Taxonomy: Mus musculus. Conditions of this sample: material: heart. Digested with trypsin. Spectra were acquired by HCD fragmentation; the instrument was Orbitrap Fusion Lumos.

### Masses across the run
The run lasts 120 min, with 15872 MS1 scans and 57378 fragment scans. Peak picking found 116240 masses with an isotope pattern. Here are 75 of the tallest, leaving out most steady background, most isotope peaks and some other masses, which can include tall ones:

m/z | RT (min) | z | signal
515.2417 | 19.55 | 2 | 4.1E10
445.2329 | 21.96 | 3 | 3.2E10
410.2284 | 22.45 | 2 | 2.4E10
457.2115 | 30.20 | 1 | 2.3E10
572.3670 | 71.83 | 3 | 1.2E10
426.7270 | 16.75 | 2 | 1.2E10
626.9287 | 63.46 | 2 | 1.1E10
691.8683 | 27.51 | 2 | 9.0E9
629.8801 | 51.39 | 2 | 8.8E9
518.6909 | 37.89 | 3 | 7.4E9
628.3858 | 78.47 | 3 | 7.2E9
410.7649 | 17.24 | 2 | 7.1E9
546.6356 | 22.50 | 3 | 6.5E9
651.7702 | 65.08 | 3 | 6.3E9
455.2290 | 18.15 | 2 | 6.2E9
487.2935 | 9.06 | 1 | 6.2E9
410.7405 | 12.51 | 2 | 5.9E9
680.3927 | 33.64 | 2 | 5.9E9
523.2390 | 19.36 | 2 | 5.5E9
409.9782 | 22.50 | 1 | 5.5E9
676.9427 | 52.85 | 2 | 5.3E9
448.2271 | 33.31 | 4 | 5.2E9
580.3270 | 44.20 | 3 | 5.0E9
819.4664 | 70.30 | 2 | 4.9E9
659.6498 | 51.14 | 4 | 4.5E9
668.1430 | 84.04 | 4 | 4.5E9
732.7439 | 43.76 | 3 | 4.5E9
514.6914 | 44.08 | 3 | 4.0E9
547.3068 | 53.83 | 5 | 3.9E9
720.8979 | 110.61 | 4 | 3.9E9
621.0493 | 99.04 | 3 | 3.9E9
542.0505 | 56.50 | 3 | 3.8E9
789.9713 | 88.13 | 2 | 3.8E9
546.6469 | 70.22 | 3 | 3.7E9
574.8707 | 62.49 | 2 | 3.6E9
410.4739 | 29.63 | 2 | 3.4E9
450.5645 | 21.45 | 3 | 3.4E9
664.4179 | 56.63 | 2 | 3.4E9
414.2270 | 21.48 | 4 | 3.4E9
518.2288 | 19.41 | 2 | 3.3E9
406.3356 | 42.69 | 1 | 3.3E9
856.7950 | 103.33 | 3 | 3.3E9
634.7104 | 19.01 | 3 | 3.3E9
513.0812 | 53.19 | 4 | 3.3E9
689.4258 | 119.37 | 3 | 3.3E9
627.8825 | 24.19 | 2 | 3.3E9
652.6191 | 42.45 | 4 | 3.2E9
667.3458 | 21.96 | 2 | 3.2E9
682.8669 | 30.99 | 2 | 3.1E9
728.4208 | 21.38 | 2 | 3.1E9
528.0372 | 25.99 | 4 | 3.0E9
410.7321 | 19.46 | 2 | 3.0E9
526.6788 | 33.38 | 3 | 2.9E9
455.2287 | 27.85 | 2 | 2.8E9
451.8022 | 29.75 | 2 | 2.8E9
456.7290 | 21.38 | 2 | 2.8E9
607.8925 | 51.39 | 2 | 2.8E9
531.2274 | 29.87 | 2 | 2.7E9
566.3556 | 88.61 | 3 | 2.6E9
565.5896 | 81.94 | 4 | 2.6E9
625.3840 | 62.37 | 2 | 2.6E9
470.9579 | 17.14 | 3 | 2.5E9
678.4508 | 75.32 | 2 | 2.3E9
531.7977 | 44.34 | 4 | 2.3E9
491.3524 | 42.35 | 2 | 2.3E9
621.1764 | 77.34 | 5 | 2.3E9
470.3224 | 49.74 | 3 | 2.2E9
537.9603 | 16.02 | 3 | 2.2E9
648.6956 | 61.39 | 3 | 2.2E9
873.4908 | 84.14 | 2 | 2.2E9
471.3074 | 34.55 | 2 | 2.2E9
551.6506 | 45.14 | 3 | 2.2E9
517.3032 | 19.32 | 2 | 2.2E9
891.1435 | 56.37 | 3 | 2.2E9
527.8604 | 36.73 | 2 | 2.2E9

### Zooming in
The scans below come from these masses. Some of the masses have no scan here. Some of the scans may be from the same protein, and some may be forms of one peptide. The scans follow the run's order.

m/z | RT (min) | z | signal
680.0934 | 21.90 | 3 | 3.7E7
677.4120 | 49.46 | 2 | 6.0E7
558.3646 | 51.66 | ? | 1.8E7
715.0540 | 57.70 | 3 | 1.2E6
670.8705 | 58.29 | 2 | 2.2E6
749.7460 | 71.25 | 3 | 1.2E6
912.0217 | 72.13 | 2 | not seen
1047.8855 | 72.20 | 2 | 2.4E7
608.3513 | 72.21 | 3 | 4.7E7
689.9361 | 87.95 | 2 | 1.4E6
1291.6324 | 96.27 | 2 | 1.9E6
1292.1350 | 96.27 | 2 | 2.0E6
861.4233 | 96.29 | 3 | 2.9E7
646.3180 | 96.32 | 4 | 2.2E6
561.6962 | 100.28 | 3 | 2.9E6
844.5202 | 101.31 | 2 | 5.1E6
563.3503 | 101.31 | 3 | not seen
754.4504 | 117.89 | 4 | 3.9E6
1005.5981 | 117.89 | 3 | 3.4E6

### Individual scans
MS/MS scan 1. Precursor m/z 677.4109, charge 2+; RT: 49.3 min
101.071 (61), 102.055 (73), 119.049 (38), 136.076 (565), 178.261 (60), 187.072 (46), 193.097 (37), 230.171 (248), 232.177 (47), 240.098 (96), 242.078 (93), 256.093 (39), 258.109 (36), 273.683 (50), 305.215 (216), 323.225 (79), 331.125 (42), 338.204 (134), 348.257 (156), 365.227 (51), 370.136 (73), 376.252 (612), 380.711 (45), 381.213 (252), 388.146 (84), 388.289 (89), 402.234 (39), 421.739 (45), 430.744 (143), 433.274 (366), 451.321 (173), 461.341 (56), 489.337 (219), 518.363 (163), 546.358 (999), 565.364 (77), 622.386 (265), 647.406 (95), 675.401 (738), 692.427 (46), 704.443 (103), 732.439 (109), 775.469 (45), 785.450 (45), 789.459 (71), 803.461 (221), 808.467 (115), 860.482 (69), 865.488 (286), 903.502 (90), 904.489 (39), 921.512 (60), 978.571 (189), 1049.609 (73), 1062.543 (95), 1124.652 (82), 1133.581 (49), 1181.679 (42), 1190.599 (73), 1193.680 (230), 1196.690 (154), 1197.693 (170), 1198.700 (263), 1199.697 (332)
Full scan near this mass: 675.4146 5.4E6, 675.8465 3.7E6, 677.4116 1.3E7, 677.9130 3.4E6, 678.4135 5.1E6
Possible sequences:
* [TMTpro]-AIGWGNK[TMTpro] (high)
Protein: Metaxin-2 (Mtx2, O88441)
Annotation: {"whole tag": 305.22, "a1": 348.26, "b1": 376.25, "y1": 451.32, "a2": 461.34, "b2": 489.34, "a3": 518.36, "b3": 546.36, "y2": 565.36, "y3": 622.39, "a4": 704.44, "b4": 732.44, "b5": 789.46, "y4": 808.47, "y5": 865.49, "b6": 903.50, "y6": 978.57}

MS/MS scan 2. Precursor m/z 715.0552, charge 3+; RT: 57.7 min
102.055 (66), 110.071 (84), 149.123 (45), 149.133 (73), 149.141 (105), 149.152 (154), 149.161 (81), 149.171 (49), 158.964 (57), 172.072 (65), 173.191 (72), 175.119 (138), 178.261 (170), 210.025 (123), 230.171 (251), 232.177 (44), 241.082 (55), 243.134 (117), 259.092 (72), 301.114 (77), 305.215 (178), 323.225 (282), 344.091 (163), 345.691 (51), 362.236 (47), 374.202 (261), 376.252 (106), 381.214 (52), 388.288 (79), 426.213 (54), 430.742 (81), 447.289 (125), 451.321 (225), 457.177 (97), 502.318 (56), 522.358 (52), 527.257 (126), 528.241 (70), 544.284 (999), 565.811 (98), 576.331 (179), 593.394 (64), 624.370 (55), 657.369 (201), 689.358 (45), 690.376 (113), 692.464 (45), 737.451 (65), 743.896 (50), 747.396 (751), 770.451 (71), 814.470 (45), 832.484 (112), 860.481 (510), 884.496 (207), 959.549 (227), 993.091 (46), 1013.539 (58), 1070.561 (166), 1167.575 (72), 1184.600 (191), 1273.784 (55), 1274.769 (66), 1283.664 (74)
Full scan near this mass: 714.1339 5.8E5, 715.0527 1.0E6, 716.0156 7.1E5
Possible sequences:
* [TMTpro]-AAENGLVNGENLIPNGTR (high)
Protein: Actin-histidine N-methyltransferase (Setd3, Q91WC0)
Annotation: {"imm E": 102.06, "internal NG": 172.07, "y1": 175.12, "internal ENG": 301.11, "whole tag": 305.22, "b1": 376.25, "b2": 447.29, "y5-NH3": 527.26, "y5": 544.28, "b3": 576.33, "y6": 657.37, "b4": 690.38, "b5": 747.40, "y7": 770.45, "a6": 832.48, "b6": 860.48, "y8": 884.50, "b7": 959.55, "y9": 1013.54, "y10": 1070.56, "y11-NH3": 1167.58, "y11": 1184.60, "y12": 1283.66}

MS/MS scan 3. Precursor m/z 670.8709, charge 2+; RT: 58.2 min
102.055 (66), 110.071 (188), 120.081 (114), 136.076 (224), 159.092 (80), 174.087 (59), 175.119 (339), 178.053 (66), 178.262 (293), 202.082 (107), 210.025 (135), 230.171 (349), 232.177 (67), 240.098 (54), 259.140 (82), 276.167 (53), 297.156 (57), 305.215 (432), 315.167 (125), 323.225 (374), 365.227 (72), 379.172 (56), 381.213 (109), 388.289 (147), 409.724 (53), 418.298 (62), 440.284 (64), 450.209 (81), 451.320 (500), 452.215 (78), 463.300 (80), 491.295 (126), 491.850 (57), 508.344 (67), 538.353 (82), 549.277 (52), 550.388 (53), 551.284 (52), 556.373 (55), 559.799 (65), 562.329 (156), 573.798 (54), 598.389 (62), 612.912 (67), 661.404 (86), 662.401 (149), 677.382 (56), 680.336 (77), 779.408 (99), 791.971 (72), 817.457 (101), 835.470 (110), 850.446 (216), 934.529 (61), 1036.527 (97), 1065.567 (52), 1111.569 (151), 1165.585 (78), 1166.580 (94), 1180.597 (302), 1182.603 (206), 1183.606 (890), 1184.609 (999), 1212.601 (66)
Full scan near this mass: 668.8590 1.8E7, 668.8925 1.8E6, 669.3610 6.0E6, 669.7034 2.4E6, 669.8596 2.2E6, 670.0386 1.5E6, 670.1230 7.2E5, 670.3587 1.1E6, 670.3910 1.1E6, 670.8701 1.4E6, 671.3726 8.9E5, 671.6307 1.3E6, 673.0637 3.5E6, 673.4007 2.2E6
Possible sequences:
* [TMTpro]-WAVSSVMTR (high)
Protein: Actin-histidine N-methyltransferase (Setd3, Q91WC0)
Annotation: {"imm W": 159.09, "y1": 175.12, "y2-NH3": 259.14, "y2": 276.17, "y5^2": 297.16, "whole tag": 305.22, "a1": 463.30, "b1": 491.30, "b2": 562.33, "b3": 661.40, "y6": 680.34, "y7": 779.41, "b5-H2O": 817.46, "b5": 835.47, "y8": 850.45, "b6": 934.53, "b7": 1065.57}

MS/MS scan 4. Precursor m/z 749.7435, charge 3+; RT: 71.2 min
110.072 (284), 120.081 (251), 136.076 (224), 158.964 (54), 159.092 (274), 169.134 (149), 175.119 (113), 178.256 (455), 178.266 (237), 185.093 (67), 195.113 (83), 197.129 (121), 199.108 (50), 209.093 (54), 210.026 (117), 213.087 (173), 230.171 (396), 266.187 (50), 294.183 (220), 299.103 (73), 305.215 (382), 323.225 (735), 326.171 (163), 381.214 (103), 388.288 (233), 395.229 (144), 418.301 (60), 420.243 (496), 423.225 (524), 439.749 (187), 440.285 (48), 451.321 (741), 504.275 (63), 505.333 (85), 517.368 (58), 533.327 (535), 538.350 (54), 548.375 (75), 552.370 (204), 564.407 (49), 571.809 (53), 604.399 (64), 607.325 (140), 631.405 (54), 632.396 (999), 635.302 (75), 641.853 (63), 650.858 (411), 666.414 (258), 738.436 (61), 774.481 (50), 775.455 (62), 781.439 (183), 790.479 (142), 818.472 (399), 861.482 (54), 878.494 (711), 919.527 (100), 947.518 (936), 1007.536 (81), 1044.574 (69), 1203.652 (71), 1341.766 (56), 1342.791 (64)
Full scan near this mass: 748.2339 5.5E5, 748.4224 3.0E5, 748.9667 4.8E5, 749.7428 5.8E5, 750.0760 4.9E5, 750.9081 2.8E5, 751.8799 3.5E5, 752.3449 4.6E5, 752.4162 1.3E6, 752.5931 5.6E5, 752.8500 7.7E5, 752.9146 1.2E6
Possible sequences:
* [TMTpro]-DIVWEPPVEPDNTK[TMTpro] (high)
Protein: Inter alpha-trypsin inhibitor, heavy chain 4 (Itih4, A6X935)
Annotation: {"imm W": 159.09, "internal PV-CO": 169.13, "internal PD-CO": 185.09, "internal PP": 195.11, "internal PV": 197.13, "internal PD": 213.09, "internal PPV": 294.18, "whole tag": 305.22, "internal PVE": 326.17, "b1": 420.24, "internal EPPV": 423.23, "y5^2": 439.75, "y1": 451.32, "y6^2": 504.28, "a2": 505.33, "b2": 533.33, "y2": 552.37, "a3": 604.40, "b3": 632.40, "internal PPVEPD": 635.30, "y9-H2O^2": 641.85, "y9^2": 650.86, "y3": 666.41, "y4": 781.44, "a4": 790.48, "b4": 818.47, "y5": 878.49, "a5": 919.53, "b5": 947.52, "y6": 1007.54, "b6": 1044.57, "y8": 1203.65}

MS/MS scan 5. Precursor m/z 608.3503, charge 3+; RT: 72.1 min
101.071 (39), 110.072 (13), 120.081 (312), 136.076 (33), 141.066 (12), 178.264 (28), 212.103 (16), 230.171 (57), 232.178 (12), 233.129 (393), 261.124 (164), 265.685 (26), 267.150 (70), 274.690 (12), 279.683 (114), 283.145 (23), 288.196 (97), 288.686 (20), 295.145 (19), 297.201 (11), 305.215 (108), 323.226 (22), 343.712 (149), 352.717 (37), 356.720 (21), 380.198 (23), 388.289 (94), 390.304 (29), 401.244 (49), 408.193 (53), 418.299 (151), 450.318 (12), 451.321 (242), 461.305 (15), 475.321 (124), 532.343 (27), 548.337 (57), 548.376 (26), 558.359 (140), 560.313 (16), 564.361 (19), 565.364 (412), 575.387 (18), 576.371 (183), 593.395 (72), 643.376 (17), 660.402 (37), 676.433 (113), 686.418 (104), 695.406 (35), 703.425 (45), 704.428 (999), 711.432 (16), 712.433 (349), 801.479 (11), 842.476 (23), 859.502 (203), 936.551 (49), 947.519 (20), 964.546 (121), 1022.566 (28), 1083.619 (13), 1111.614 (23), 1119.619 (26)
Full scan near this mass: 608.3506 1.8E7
Possible sequences:
* [TMTpro]-LGTQPYFFNK[TMTpro] (high)
Protein: Metaxin-2 (Mtx2, O88441)
Annotation: {"imm Q": 101.07, "imm F": 120.08, "imm Y": 136.08, "internal PY-CO": 233.13, "internal PY": 261.12, "internal FF-CO": 267.15, "internal FF": 295.15, "whole tag": 305.22, "y3^2": 356.72, "a1": 390.30, "internal PYF": 408.19, "b1": 418.30, "y1": 451.32, "b2": 475.32, "y2-NH3": 548.34, "a3": 548.38, "b3-H2O": 558.36, "y6^2": 560.31, "y2": 565.36, "b3": 576.37, "a4": 676.43, "b4-H2O": 686.42, "y3-NH3": 695.41, "b4": 704.43, "y3": 712.43, "b5": 801.48, "y4-NH3": 842.48, "y4": 859.50, "a6": 936.55, "b6-NH3": 947.52, "b6": 964.55, "y5": 1022.57, "a7": 1083.62, "b7": 1111.61, "y6": 1119.62}

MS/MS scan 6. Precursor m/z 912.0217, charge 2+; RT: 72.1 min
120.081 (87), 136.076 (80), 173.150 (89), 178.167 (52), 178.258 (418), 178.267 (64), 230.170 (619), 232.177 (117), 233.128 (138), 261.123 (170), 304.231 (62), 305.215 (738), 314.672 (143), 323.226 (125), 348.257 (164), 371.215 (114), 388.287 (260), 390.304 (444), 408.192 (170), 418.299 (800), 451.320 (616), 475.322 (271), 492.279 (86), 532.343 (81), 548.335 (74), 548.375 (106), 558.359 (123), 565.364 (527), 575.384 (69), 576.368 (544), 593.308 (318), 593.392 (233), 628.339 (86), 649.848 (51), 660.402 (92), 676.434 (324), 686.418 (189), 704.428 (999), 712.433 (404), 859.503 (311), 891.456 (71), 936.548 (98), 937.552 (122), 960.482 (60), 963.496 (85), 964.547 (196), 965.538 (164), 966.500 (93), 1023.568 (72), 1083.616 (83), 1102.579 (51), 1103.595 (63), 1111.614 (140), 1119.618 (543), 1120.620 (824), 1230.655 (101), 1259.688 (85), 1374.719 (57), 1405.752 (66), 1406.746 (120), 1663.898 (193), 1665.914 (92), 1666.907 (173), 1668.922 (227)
The same neutral mass as scan 5, at another charge and at about the same time. Shared peaks include that scan's b4, b6, b7, y1, y2, y3, y4 and y6.
Possible sequences:
* [TMTpro]-LGTQPYFFNK[TMTpro] (high)
Protein: Metaxin-2 (Mtx2, O88441)
Annotation: {"imm F": 120.08, "imm Y": 136.08, "internal PY-CO": 233.13, "internal PY": 261.12, "whole tag": 305.22, "a1": 390.30, "internal PYF": 408.19, "b1": 418.30, "y1": 451.32, "b2": 475.32, "y2-NH3": 548.34, "a3": 548.38, "b3-H2O": 558.36, "y2": 565.36, "b3": 576.37, "a4": 676.43, "b4-H2O": 686.42, "b4": 704.43, "y3": 712.43, "y4": 859.50, "a6": 936.55, "b6": 964.55, "a7": 1083.62, "b7": 1111.61, "y6": 1119.62, "y7-NH3": 1230.66, "y9": 1405.75}

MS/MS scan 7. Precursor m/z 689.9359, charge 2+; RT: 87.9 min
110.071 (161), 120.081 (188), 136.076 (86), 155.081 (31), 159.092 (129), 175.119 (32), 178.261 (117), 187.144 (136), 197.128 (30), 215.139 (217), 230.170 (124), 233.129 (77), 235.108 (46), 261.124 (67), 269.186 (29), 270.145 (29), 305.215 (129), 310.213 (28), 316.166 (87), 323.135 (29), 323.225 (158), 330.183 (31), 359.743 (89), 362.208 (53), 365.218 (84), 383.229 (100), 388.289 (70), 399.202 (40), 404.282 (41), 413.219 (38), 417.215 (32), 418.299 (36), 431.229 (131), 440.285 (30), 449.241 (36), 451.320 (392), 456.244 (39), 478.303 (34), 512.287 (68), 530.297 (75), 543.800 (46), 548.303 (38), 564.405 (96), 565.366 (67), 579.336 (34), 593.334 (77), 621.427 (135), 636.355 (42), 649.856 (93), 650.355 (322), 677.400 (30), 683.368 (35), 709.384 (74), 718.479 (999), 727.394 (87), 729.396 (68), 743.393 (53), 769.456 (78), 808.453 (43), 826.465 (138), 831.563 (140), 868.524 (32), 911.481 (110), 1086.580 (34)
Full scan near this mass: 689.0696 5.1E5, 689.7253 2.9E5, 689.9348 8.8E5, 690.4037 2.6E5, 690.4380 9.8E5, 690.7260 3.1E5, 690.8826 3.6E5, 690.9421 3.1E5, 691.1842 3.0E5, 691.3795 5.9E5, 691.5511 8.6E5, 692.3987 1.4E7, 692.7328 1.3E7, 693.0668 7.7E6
Possible sequences:
* TLFSVLPGLK[TMTpro] (high)
Protein: Inter alpha-trypsin inhibitor, heavy chain 4 (Itih4, A6X935)
Annotation: {"imm F": 120.08, "internal PG": 155.08, "a2": 187.14, "b2-H2O": 197.13, "b2": 215.14, "internal FS": 235.11, "whole tag": 305.22, "internal VLP": 310.21, "b3": 362.21, "b4-H2O": 431.23, "b4": 449.24, "y1": 451.32, "b5-H2O": 530.30, "y2": 564.41, "y3": 621.43, "y4": 718.48, "y5": 831.56}

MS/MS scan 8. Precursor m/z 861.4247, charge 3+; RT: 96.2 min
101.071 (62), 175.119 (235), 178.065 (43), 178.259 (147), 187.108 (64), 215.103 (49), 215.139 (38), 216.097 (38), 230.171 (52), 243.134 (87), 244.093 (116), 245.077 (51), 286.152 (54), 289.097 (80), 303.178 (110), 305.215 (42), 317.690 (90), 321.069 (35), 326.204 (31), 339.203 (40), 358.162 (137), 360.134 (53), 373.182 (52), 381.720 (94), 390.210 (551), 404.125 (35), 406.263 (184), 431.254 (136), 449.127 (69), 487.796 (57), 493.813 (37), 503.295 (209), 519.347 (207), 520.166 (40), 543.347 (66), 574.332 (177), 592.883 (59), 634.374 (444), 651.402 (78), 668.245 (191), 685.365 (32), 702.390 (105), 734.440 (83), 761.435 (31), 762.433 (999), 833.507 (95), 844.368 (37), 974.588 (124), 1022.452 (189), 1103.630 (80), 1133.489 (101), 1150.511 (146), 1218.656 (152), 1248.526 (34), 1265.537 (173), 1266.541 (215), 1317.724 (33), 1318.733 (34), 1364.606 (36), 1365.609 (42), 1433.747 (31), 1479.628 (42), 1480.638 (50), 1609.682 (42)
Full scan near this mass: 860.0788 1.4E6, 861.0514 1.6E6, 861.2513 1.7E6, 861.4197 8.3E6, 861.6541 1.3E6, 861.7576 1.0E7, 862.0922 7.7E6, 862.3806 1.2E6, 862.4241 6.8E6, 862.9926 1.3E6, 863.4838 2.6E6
Possible sequences:
* [TMTpro]-TLDQVLEDVDQC[Carbamidomethyl]C[Carbamidomethyl]QALSQR (high)
Protein: Metaxin-2 (Mtx2, O88441)
Annotation: {"imm Q": 101.07, "y1": 175.12, "internal DV-CO": 187.11, "internal DV": 215.10, "internal LE-CO": 215.14, "internal SQ": 216.10, "internal LE": 243.13, "internal DQ": 244.09, "internal ED": 245.08, "y2-NH3": 286.15, "internal QC[Carbamidomethyl]": 289.10, "y2": 303.18, "whole tag": 305.22, "internal C[Carbamidomethyl]C[Carbamidomethyl]": 321.07, "internal LED": 358.16, "internal C[Carbamidomethyl]QA": 360.13, "y3-NH3": 373.18, "y3": 390.21, "internal DQC[Carbamidomethyl]": 404.13, "b1": 406.26, "internal QC[Carbamidomethyl]C[Carbamidomethyl]": 449.13, "y4": 503.30, "b2": 519.35, "internal C[Carbamidomethyl]C[Carbamidomethyl]QA": 520.17, "y5": 574.33, "b3": 634.37, "y6-NH3": 685.37, "y6": 702.39, "a4": 734.44, "b4": 762.43, "b6": 974.59, "y8": 1022.45, "b7": 1103.63, "y9-NH3": 1133.49, "y9": 1150.51, "b8": 1218.66, "y10": 1265.54, "y10+i": 1266.54, "b9": 1317.72, "b9+i": 1318.73, "y11": 1364.61, "y11+i": 1365.61, "y12": 1479.63, "y12+i": 1480.64}

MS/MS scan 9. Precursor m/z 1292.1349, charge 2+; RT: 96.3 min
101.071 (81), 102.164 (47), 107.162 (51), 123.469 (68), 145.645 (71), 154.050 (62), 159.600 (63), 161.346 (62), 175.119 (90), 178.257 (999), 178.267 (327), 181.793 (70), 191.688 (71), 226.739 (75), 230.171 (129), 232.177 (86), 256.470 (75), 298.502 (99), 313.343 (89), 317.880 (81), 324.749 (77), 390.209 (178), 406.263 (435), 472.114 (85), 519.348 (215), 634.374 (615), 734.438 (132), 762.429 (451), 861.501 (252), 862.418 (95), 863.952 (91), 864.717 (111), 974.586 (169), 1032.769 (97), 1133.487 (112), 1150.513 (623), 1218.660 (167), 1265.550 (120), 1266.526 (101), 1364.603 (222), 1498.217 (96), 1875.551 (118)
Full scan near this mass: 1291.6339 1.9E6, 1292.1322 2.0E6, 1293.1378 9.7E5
Possible sequences:
* [TMTpro]-TLDQVLEDVDQC[Carbamidomethyl]C[Carbamidomethyl]QALSQR with an M+1 precursor (high)
Protein: Metaxin-2 (Mtx2, O88441)
Annotation: {"imm Q": 101.07, "y1": 175.12, "y3": 390.21, "b1": 406.26, "b2": 519.35, "b3": 634.37, "a4": 734.44, "b4": 762.43, "b5": 861.50, "y7": 862.42, "b6": 974.59, "y9-NH3": 1133.49, "y9": 1150.51, "b8": 1218.66, "y10": 1265.55, "y11": 1364.60}

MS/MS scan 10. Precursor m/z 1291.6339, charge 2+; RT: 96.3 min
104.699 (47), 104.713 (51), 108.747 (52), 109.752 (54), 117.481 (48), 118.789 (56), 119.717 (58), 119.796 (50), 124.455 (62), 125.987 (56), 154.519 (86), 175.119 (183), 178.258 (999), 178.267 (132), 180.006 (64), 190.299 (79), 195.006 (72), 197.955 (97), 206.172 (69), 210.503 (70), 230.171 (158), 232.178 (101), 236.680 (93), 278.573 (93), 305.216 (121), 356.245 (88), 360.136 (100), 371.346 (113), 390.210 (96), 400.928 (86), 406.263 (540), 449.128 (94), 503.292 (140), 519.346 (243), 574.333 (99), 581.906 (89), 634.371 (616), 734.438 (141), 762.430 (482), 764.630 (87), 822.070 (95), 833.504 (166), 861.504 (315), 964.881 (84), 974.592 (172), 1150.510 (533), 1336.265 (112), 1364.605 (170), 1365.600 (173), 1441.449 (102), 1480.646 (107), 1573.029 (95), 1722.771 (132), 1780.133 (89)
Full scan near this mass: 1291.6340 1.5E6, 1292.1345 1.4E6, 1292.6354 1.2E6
Same neutral mass as scan 8, at another charge and at about the same time. Recurring here: that scan's b4, b6, y1, y3, y4, y5, y9 and y11.
Possible sequences:
* [TMTpro]-TLDQVLEDVDQC[Carbamidomethyl]C[Carbamidomethyl]QALSQR (high)
Protein: Metaxin-2 (Mtx2, O88441)
Annotation: {"y1": 175.12, "whole tag": 305.22, "internal C[Carbamidomethyl]QA": 360.14, "y3": 390.21, "b1": 406.26, "internal QC[Carbamidomethyl]C[Carbamidomethyl]": 449.13, "y4": 503.29, "b2": 519.35, "y5": 574.33, "b3": 634.37, "a4": 734.44, "b4": 762.43, "a5": 833.50, "b5": 861.50, "b6": 974.59, "y9": 1150.51, "y11": 1364.61, "y11+i": 1365.60}

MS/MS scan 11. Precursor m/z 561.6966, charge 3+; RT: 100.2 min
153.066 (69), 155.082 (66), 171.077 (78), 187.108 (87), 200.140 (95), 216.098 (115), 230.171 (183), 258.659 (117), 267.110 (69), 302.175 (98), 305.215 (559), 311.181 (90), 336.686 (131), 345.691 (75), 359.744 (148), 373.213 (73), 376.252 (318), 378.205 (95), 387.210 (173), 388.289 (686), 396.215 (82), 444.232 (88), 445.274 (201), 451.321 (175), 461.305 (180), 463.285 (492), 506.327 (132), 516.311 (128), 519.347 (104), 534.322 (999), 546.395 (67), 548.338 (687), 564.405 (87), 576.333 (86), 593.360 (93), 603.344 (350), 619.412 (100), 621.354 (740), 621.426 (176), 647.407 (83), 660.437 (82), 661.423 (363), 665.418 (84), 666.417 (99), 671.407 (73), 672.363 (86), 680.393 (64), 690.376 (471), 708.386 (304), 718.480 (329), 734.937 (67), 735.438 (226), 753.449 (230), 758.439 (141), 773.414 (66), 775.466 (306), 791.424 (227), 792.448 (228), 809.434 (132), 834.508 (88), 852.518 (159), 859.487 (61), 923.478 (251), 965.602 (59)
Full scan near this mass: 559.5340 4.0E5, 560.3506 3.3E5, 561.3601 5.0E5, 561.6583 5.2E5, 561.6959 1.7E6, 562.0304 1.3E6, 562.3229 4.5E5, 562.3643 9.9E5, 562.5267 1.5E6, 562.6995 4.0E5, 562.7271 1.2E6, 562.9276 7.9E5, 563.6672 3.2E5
Compared with scan 7, this peptide measures about 304.21 Da heavier. Shared peaks include that scan's y1, y2, y3 and y4. Moved by the same mass: that scan's b2 to 519.35, b3 to 666.42, b4 to 753.45.
Possible sequences:
* [TMTpro]-TLFSVLPGLK[TMTpro] (fairly high)
Protein: Inter alpha-trypsin inhibitor, heavy chain 4 (Itih4, A6X935)
Annotation: {"whole tag": 305.22, "y4^2": 359.74, "y1": 451.32, "b2": 519.35, "y2-H2O": 546.40, "y2": 564.41, "y3": 621.43, "b3": 666.42, "y4": 718.48, "b4-H2O": 735.44, "b4": 753.45, "b5-H2O": 834.51, "b5": 852.52, "b6": 965.60}

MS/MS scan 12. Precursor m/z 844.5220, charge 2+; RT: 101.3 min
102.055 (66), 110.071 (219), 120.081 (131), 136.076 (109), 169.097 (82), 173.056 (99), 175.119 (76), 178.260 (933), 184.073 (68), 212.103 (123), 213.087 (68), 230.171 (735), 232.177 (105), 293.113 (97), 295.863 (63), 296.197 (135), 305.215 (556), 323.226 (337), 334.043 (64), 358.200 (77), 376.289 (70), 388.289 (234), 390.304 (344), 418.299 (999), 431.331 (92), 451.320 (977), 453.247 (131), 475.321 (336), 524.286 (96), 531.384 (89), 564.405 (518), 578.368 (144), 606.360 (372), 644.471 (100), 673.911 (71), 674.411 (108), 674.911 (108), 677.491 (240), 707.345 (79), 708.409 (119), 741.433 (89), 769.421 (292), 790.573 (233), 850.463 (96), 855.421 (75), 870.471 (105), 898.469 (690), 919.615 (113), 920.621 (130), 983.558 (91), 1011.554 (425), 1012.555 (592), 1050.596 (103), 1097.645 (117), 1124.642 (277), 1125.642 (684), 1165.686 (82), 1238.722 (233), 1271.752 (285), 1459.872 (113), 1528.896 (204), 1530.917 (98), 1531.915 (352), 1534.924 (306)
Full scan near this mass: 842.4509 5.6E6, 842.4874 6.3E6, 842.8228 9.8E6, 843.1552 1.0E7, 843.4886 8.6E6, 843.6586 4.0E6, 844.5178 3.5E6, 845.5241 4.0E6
Possible sequences:
* [TMTpro]-LGMYELLLK[TMTpro] (high)
Protein: Inter alpha-trypsin inhibitor, heavy chain 4 (Itih4, A6X935)
Annotation: {"imm E": 102.06, "imm Y": 136.08, "internal YE": 293.11, "whole tag": 305.22, "a1": 390.30, "b1": 418.30, "y1": 451.32, "b2": 475.32, "y2": 564.41, "a3": 578.37, "b3": 606.36, "y3": 677.49, "a4": 741.43, "b4": 769.42, "y4": 790.57, "a5": 870.47, "b5": 898.47, "y5": 919.62, "y5+i": 920.62, "a6": 983.56, "b6": 1011.55, "b7": 1124.64}

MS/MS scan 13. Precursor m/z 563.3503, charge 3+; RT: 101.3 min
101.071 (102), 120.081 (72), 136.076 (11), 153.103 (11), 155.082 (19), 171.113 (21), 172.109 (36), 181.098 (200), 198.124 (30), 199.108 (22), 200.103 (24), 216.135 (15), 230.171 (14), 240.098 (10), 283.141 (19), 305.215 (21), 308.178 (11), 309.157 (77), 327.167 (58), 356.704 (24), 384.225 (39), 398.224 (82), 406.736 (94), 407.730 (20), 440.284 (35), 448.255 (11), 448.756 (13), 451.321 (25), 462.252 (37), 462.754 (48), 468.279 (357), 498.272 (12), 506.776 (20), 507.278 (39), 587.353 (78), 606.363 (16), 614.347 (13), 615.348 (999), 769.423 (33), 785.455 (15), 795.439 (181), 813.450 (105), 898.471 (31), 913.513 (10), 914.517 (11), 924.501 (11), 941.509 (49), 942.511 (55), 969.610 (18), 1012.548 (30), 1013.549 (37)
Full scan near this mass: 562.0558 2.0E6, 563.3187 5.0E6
Same neutral mass as scan 12, at another charge and at about the same time. The peaks in common include that scan's b3, b4, b5 and y1.
Possible sequences:
* [TMTpro]-LGMYELLLK[TMTpro] (fairly high)
Protein: Inter alpha-trypsin inhibitor, heavy chain 4 (Itih4, A6X935)
Annotation: {"imm Y": 136.08, "whole tag": 305.22, "y1": 451.32, "b3": 606.36, "b4": 769.42, "b5": 898.47}

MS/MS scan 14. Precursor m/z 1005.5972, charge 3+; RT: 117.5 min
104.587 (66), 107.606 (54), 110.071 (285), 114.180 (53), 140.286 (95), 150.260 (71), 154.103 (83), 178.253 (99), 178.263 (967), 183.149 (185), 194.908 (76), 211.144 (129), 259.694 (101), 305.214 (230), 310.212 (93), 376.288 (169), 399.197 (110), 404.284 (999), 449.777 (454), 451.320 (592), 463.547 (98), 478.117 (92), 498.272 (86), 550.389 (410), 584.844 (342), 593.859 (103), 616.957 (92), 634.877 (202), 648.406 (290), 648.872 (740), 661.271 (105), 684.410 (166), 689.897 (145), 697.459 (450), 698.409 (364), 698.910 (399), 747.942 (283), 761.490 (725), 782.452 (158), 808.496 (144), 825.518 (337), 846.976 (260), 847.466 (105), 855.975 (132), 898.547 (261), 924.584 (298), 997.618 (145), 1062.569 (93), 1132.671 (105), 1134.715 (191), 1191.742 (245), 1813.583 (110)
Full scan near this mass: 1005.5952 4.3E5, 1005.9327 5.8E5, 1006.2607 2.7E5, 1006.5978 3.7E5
Possible sequences:
* [TMTpro]-VPFIHVGNQVVSELGPIVQFVK[TMTpro] (high)
Protein: Metaxin-2 (Mtx2, O88441)
Annotation: {"imm H": 110.07, "internal PI-CO": 183.15, "internal PI": 211.14, "whole tag": 305.21, "internal PIV": 310.21, "a1": 376.29, "internal VGNQ": 399.20, "b1": 404.28, "b5^2": 449.78, "y1": 451.32, "y2": 550.39, "b8^2": 584.84, "b3": 648.41, "b9^2": 648.87, "internal PIVQFV": 684.41, "b10-NH3^2": 689.90, "y3": 697.46, "b10^2": 698.41, "b10^2+i": 698.91, "b11^2": 747.94, "b4": 761.49, "b12-H2O^2": 782.45, "y4-NH3": 808.50, "y4": 825.52, "b13-H2O^2": 846.98, "b13-NH3^2": 847.47, "b13^2": 855.98, "b5": 898.55, "y5": 924.58, "b6": 997.62, "y7": 1134.72, "y8": 1191.74}

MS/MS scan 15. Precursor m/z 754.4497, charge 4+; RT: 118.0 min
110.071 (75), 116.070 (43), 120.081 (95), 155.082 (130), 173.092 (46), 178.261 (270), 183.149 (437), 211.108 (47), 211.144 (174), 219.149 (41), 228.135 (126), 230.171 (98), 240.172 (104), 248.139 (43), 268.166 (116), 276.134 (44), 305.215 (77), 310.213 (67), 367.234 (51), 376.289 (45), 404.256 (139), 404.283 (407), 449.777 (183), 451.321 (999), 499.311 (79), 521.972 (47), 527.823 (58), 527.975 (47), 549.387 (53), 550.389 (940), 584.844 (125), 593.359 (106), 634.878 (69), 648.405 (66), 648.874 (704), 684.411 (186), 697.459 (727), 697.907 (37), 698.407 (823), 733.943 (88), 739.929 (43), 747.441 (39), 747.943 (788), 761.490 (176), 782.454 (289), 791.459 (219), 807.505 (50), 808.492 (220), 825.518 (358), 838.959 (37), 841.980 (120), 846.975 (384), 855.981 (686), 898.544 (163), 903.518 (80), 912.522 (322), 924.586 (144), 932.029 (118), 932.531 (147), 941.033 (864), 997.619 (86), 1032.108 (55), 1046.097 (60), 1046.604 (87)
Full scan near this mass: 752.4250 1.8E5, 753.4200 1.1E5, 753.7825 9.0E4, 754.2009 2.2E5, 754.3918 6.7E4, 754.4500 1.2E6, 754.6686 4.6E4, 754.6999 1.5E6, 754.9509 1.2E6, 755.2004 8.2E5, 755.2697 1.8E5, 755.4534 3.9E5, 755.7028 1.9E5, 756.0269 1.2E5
Same neutral mass as scan 14, at another charge. The peaks in common include scan 14's b10^2, b11^2, b13^2, y1, y2, y3, y4 and y5.
Possible sequences:
* [TMTpro]-VPFIHVGNQVVSELGPIVQFVK[TMTpro] (high)
Protein: Metaxin-2 (Mtx2, O88441)
Annotation: {"imm H": 110.07, "imm F": 120.08, "internal GP": 155.08, "internal PI-CO": 183.15, "internal PI": 211.14, "internal QV": 228.14, "internal QF-CO": 248.14, "internal LGP": 268.17, "internal QF": 276.13, "whole tag": 305.22, "internal PIV": 310.21, "internal GPIV": 367.23, "a1": 376.29, "b1": 404.28, "b5^2": 449.78, "y1": 451.32, "b6^2": 499.31, "b7^2": 527.82, "y2": 550.39, "b8^2": 584.84, "b3": 648.41, "b9^2": 648.87, "internal PIVQFV": 684.41, "y3": 697.46, "b10^2": 698.41, "b11^2": 747.94, "b4": 761.49, "b12-H2O^2": 782.45, "b12^2": 791.46, "y4-H2O": 807.51, "y4-NH3": 808.49, "y4": 825.52, "b13-H2O^2": 846.98, "b13^2": 855.98, "b5": 898.54, "b14-H2O^2": 903.52, "b14^2": 912.52, "y5": 924.59, "b15-H2O^2": 932.03, "b15-H2O^2+i": 932.53, "b15^2": 941.03, "b6": 997.62, "b17^2": 1046.10, "b17^2+i": 1046.60}

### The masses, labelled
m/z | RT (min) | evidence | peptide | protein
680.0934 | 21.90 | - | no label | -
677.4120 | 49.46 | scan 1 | [TMTpro]-AIGWGNK[TMTpro] | Mtx2
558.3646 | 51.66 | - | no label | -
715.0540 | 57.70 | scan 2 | [TMTpro]-AAENGLVNGENLIPNGTR | Setd3
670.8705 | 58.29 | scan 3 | [TMTpro]-WAVSSVMTR | Setd3
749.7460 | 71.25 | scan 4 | [TMTpro]-DIVWEPPVEPDNTK[TMTpro] | Itih4
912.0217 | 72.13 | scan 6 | [TMTpro]-LGTQPYFFNK[TMTpro] | Mtx2
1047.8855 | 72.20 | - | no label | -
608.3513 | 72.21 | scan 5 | [TMTpro]-LGTQPYFFNK[TMTpro] | Mtx2
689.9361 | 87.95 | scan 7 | TLFSVLPGLK[TMTpro] | Itih4
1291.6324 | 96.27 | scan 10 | [TMTpro]-TLDQVLEDVDQC[Carbamidomethyl]C[Carbamidomethyl]QALSQR | Mtx2
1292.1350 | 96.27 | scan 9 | [TMTpro]-TLDQVLEDVDQC[Carbamidomethyl]C[Carbamidomethyl]QALSQR with an M+1 precursor | Mtx2
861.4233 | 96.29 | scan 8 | [TMTpro]-TLDQVLEDVDQC[Carbamidomethyl]C[Carbamidomethyl]QALSQR | Mtx2
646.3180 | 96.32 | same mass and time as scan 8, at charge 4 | [TMTpro]-TLDQVLEDVDQC[Carbamidomethyl]C[Carbamidomethyl]QALSQR | Mtx2
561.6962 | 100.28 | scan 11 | [TMTpro]-TLFSVLPGLK[TMTpro] | Itih4
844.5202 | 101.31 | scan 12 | [TMTpro]-LGMYELLLK[TMTpro] | Itih4
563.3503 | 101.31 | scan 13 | [TMTpro]-LGMYELLLK[TMTpro] | Itih4
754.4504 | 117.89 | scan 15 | [TMTpro]-VPFIHVGNQVVSELGPIVQFVK[TMTpro] | Mtx2
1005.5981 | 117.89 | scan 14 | [TMTpro]-VPFIHVGNQVVSELGPIVQFVK[TMTpro] | Mtx2

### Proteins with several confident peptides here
- Scans 1, 5, 6, 8, 9, 10, 14 and 15: 4 peptides of Metaxin-2 (Mtx2, O88441). These scans cover residues 72-93 and 171-206 of its 263 residues.
- Scans 2 and 3: 2 peptides of Actin-histidine N-methyltransferase (Setd3, Q91WC0). These scans cover residues 246-254 and 547-564 of its 594 residues.
- Scans 4, 7, 11, 12 and 13: 3 peptides of Inter alpha-trypsin inhibitor, heavy chain 4 (Itih4, A6X935). These scans cover residues 154-162, 829-838 and 893-906 of its 942 residues.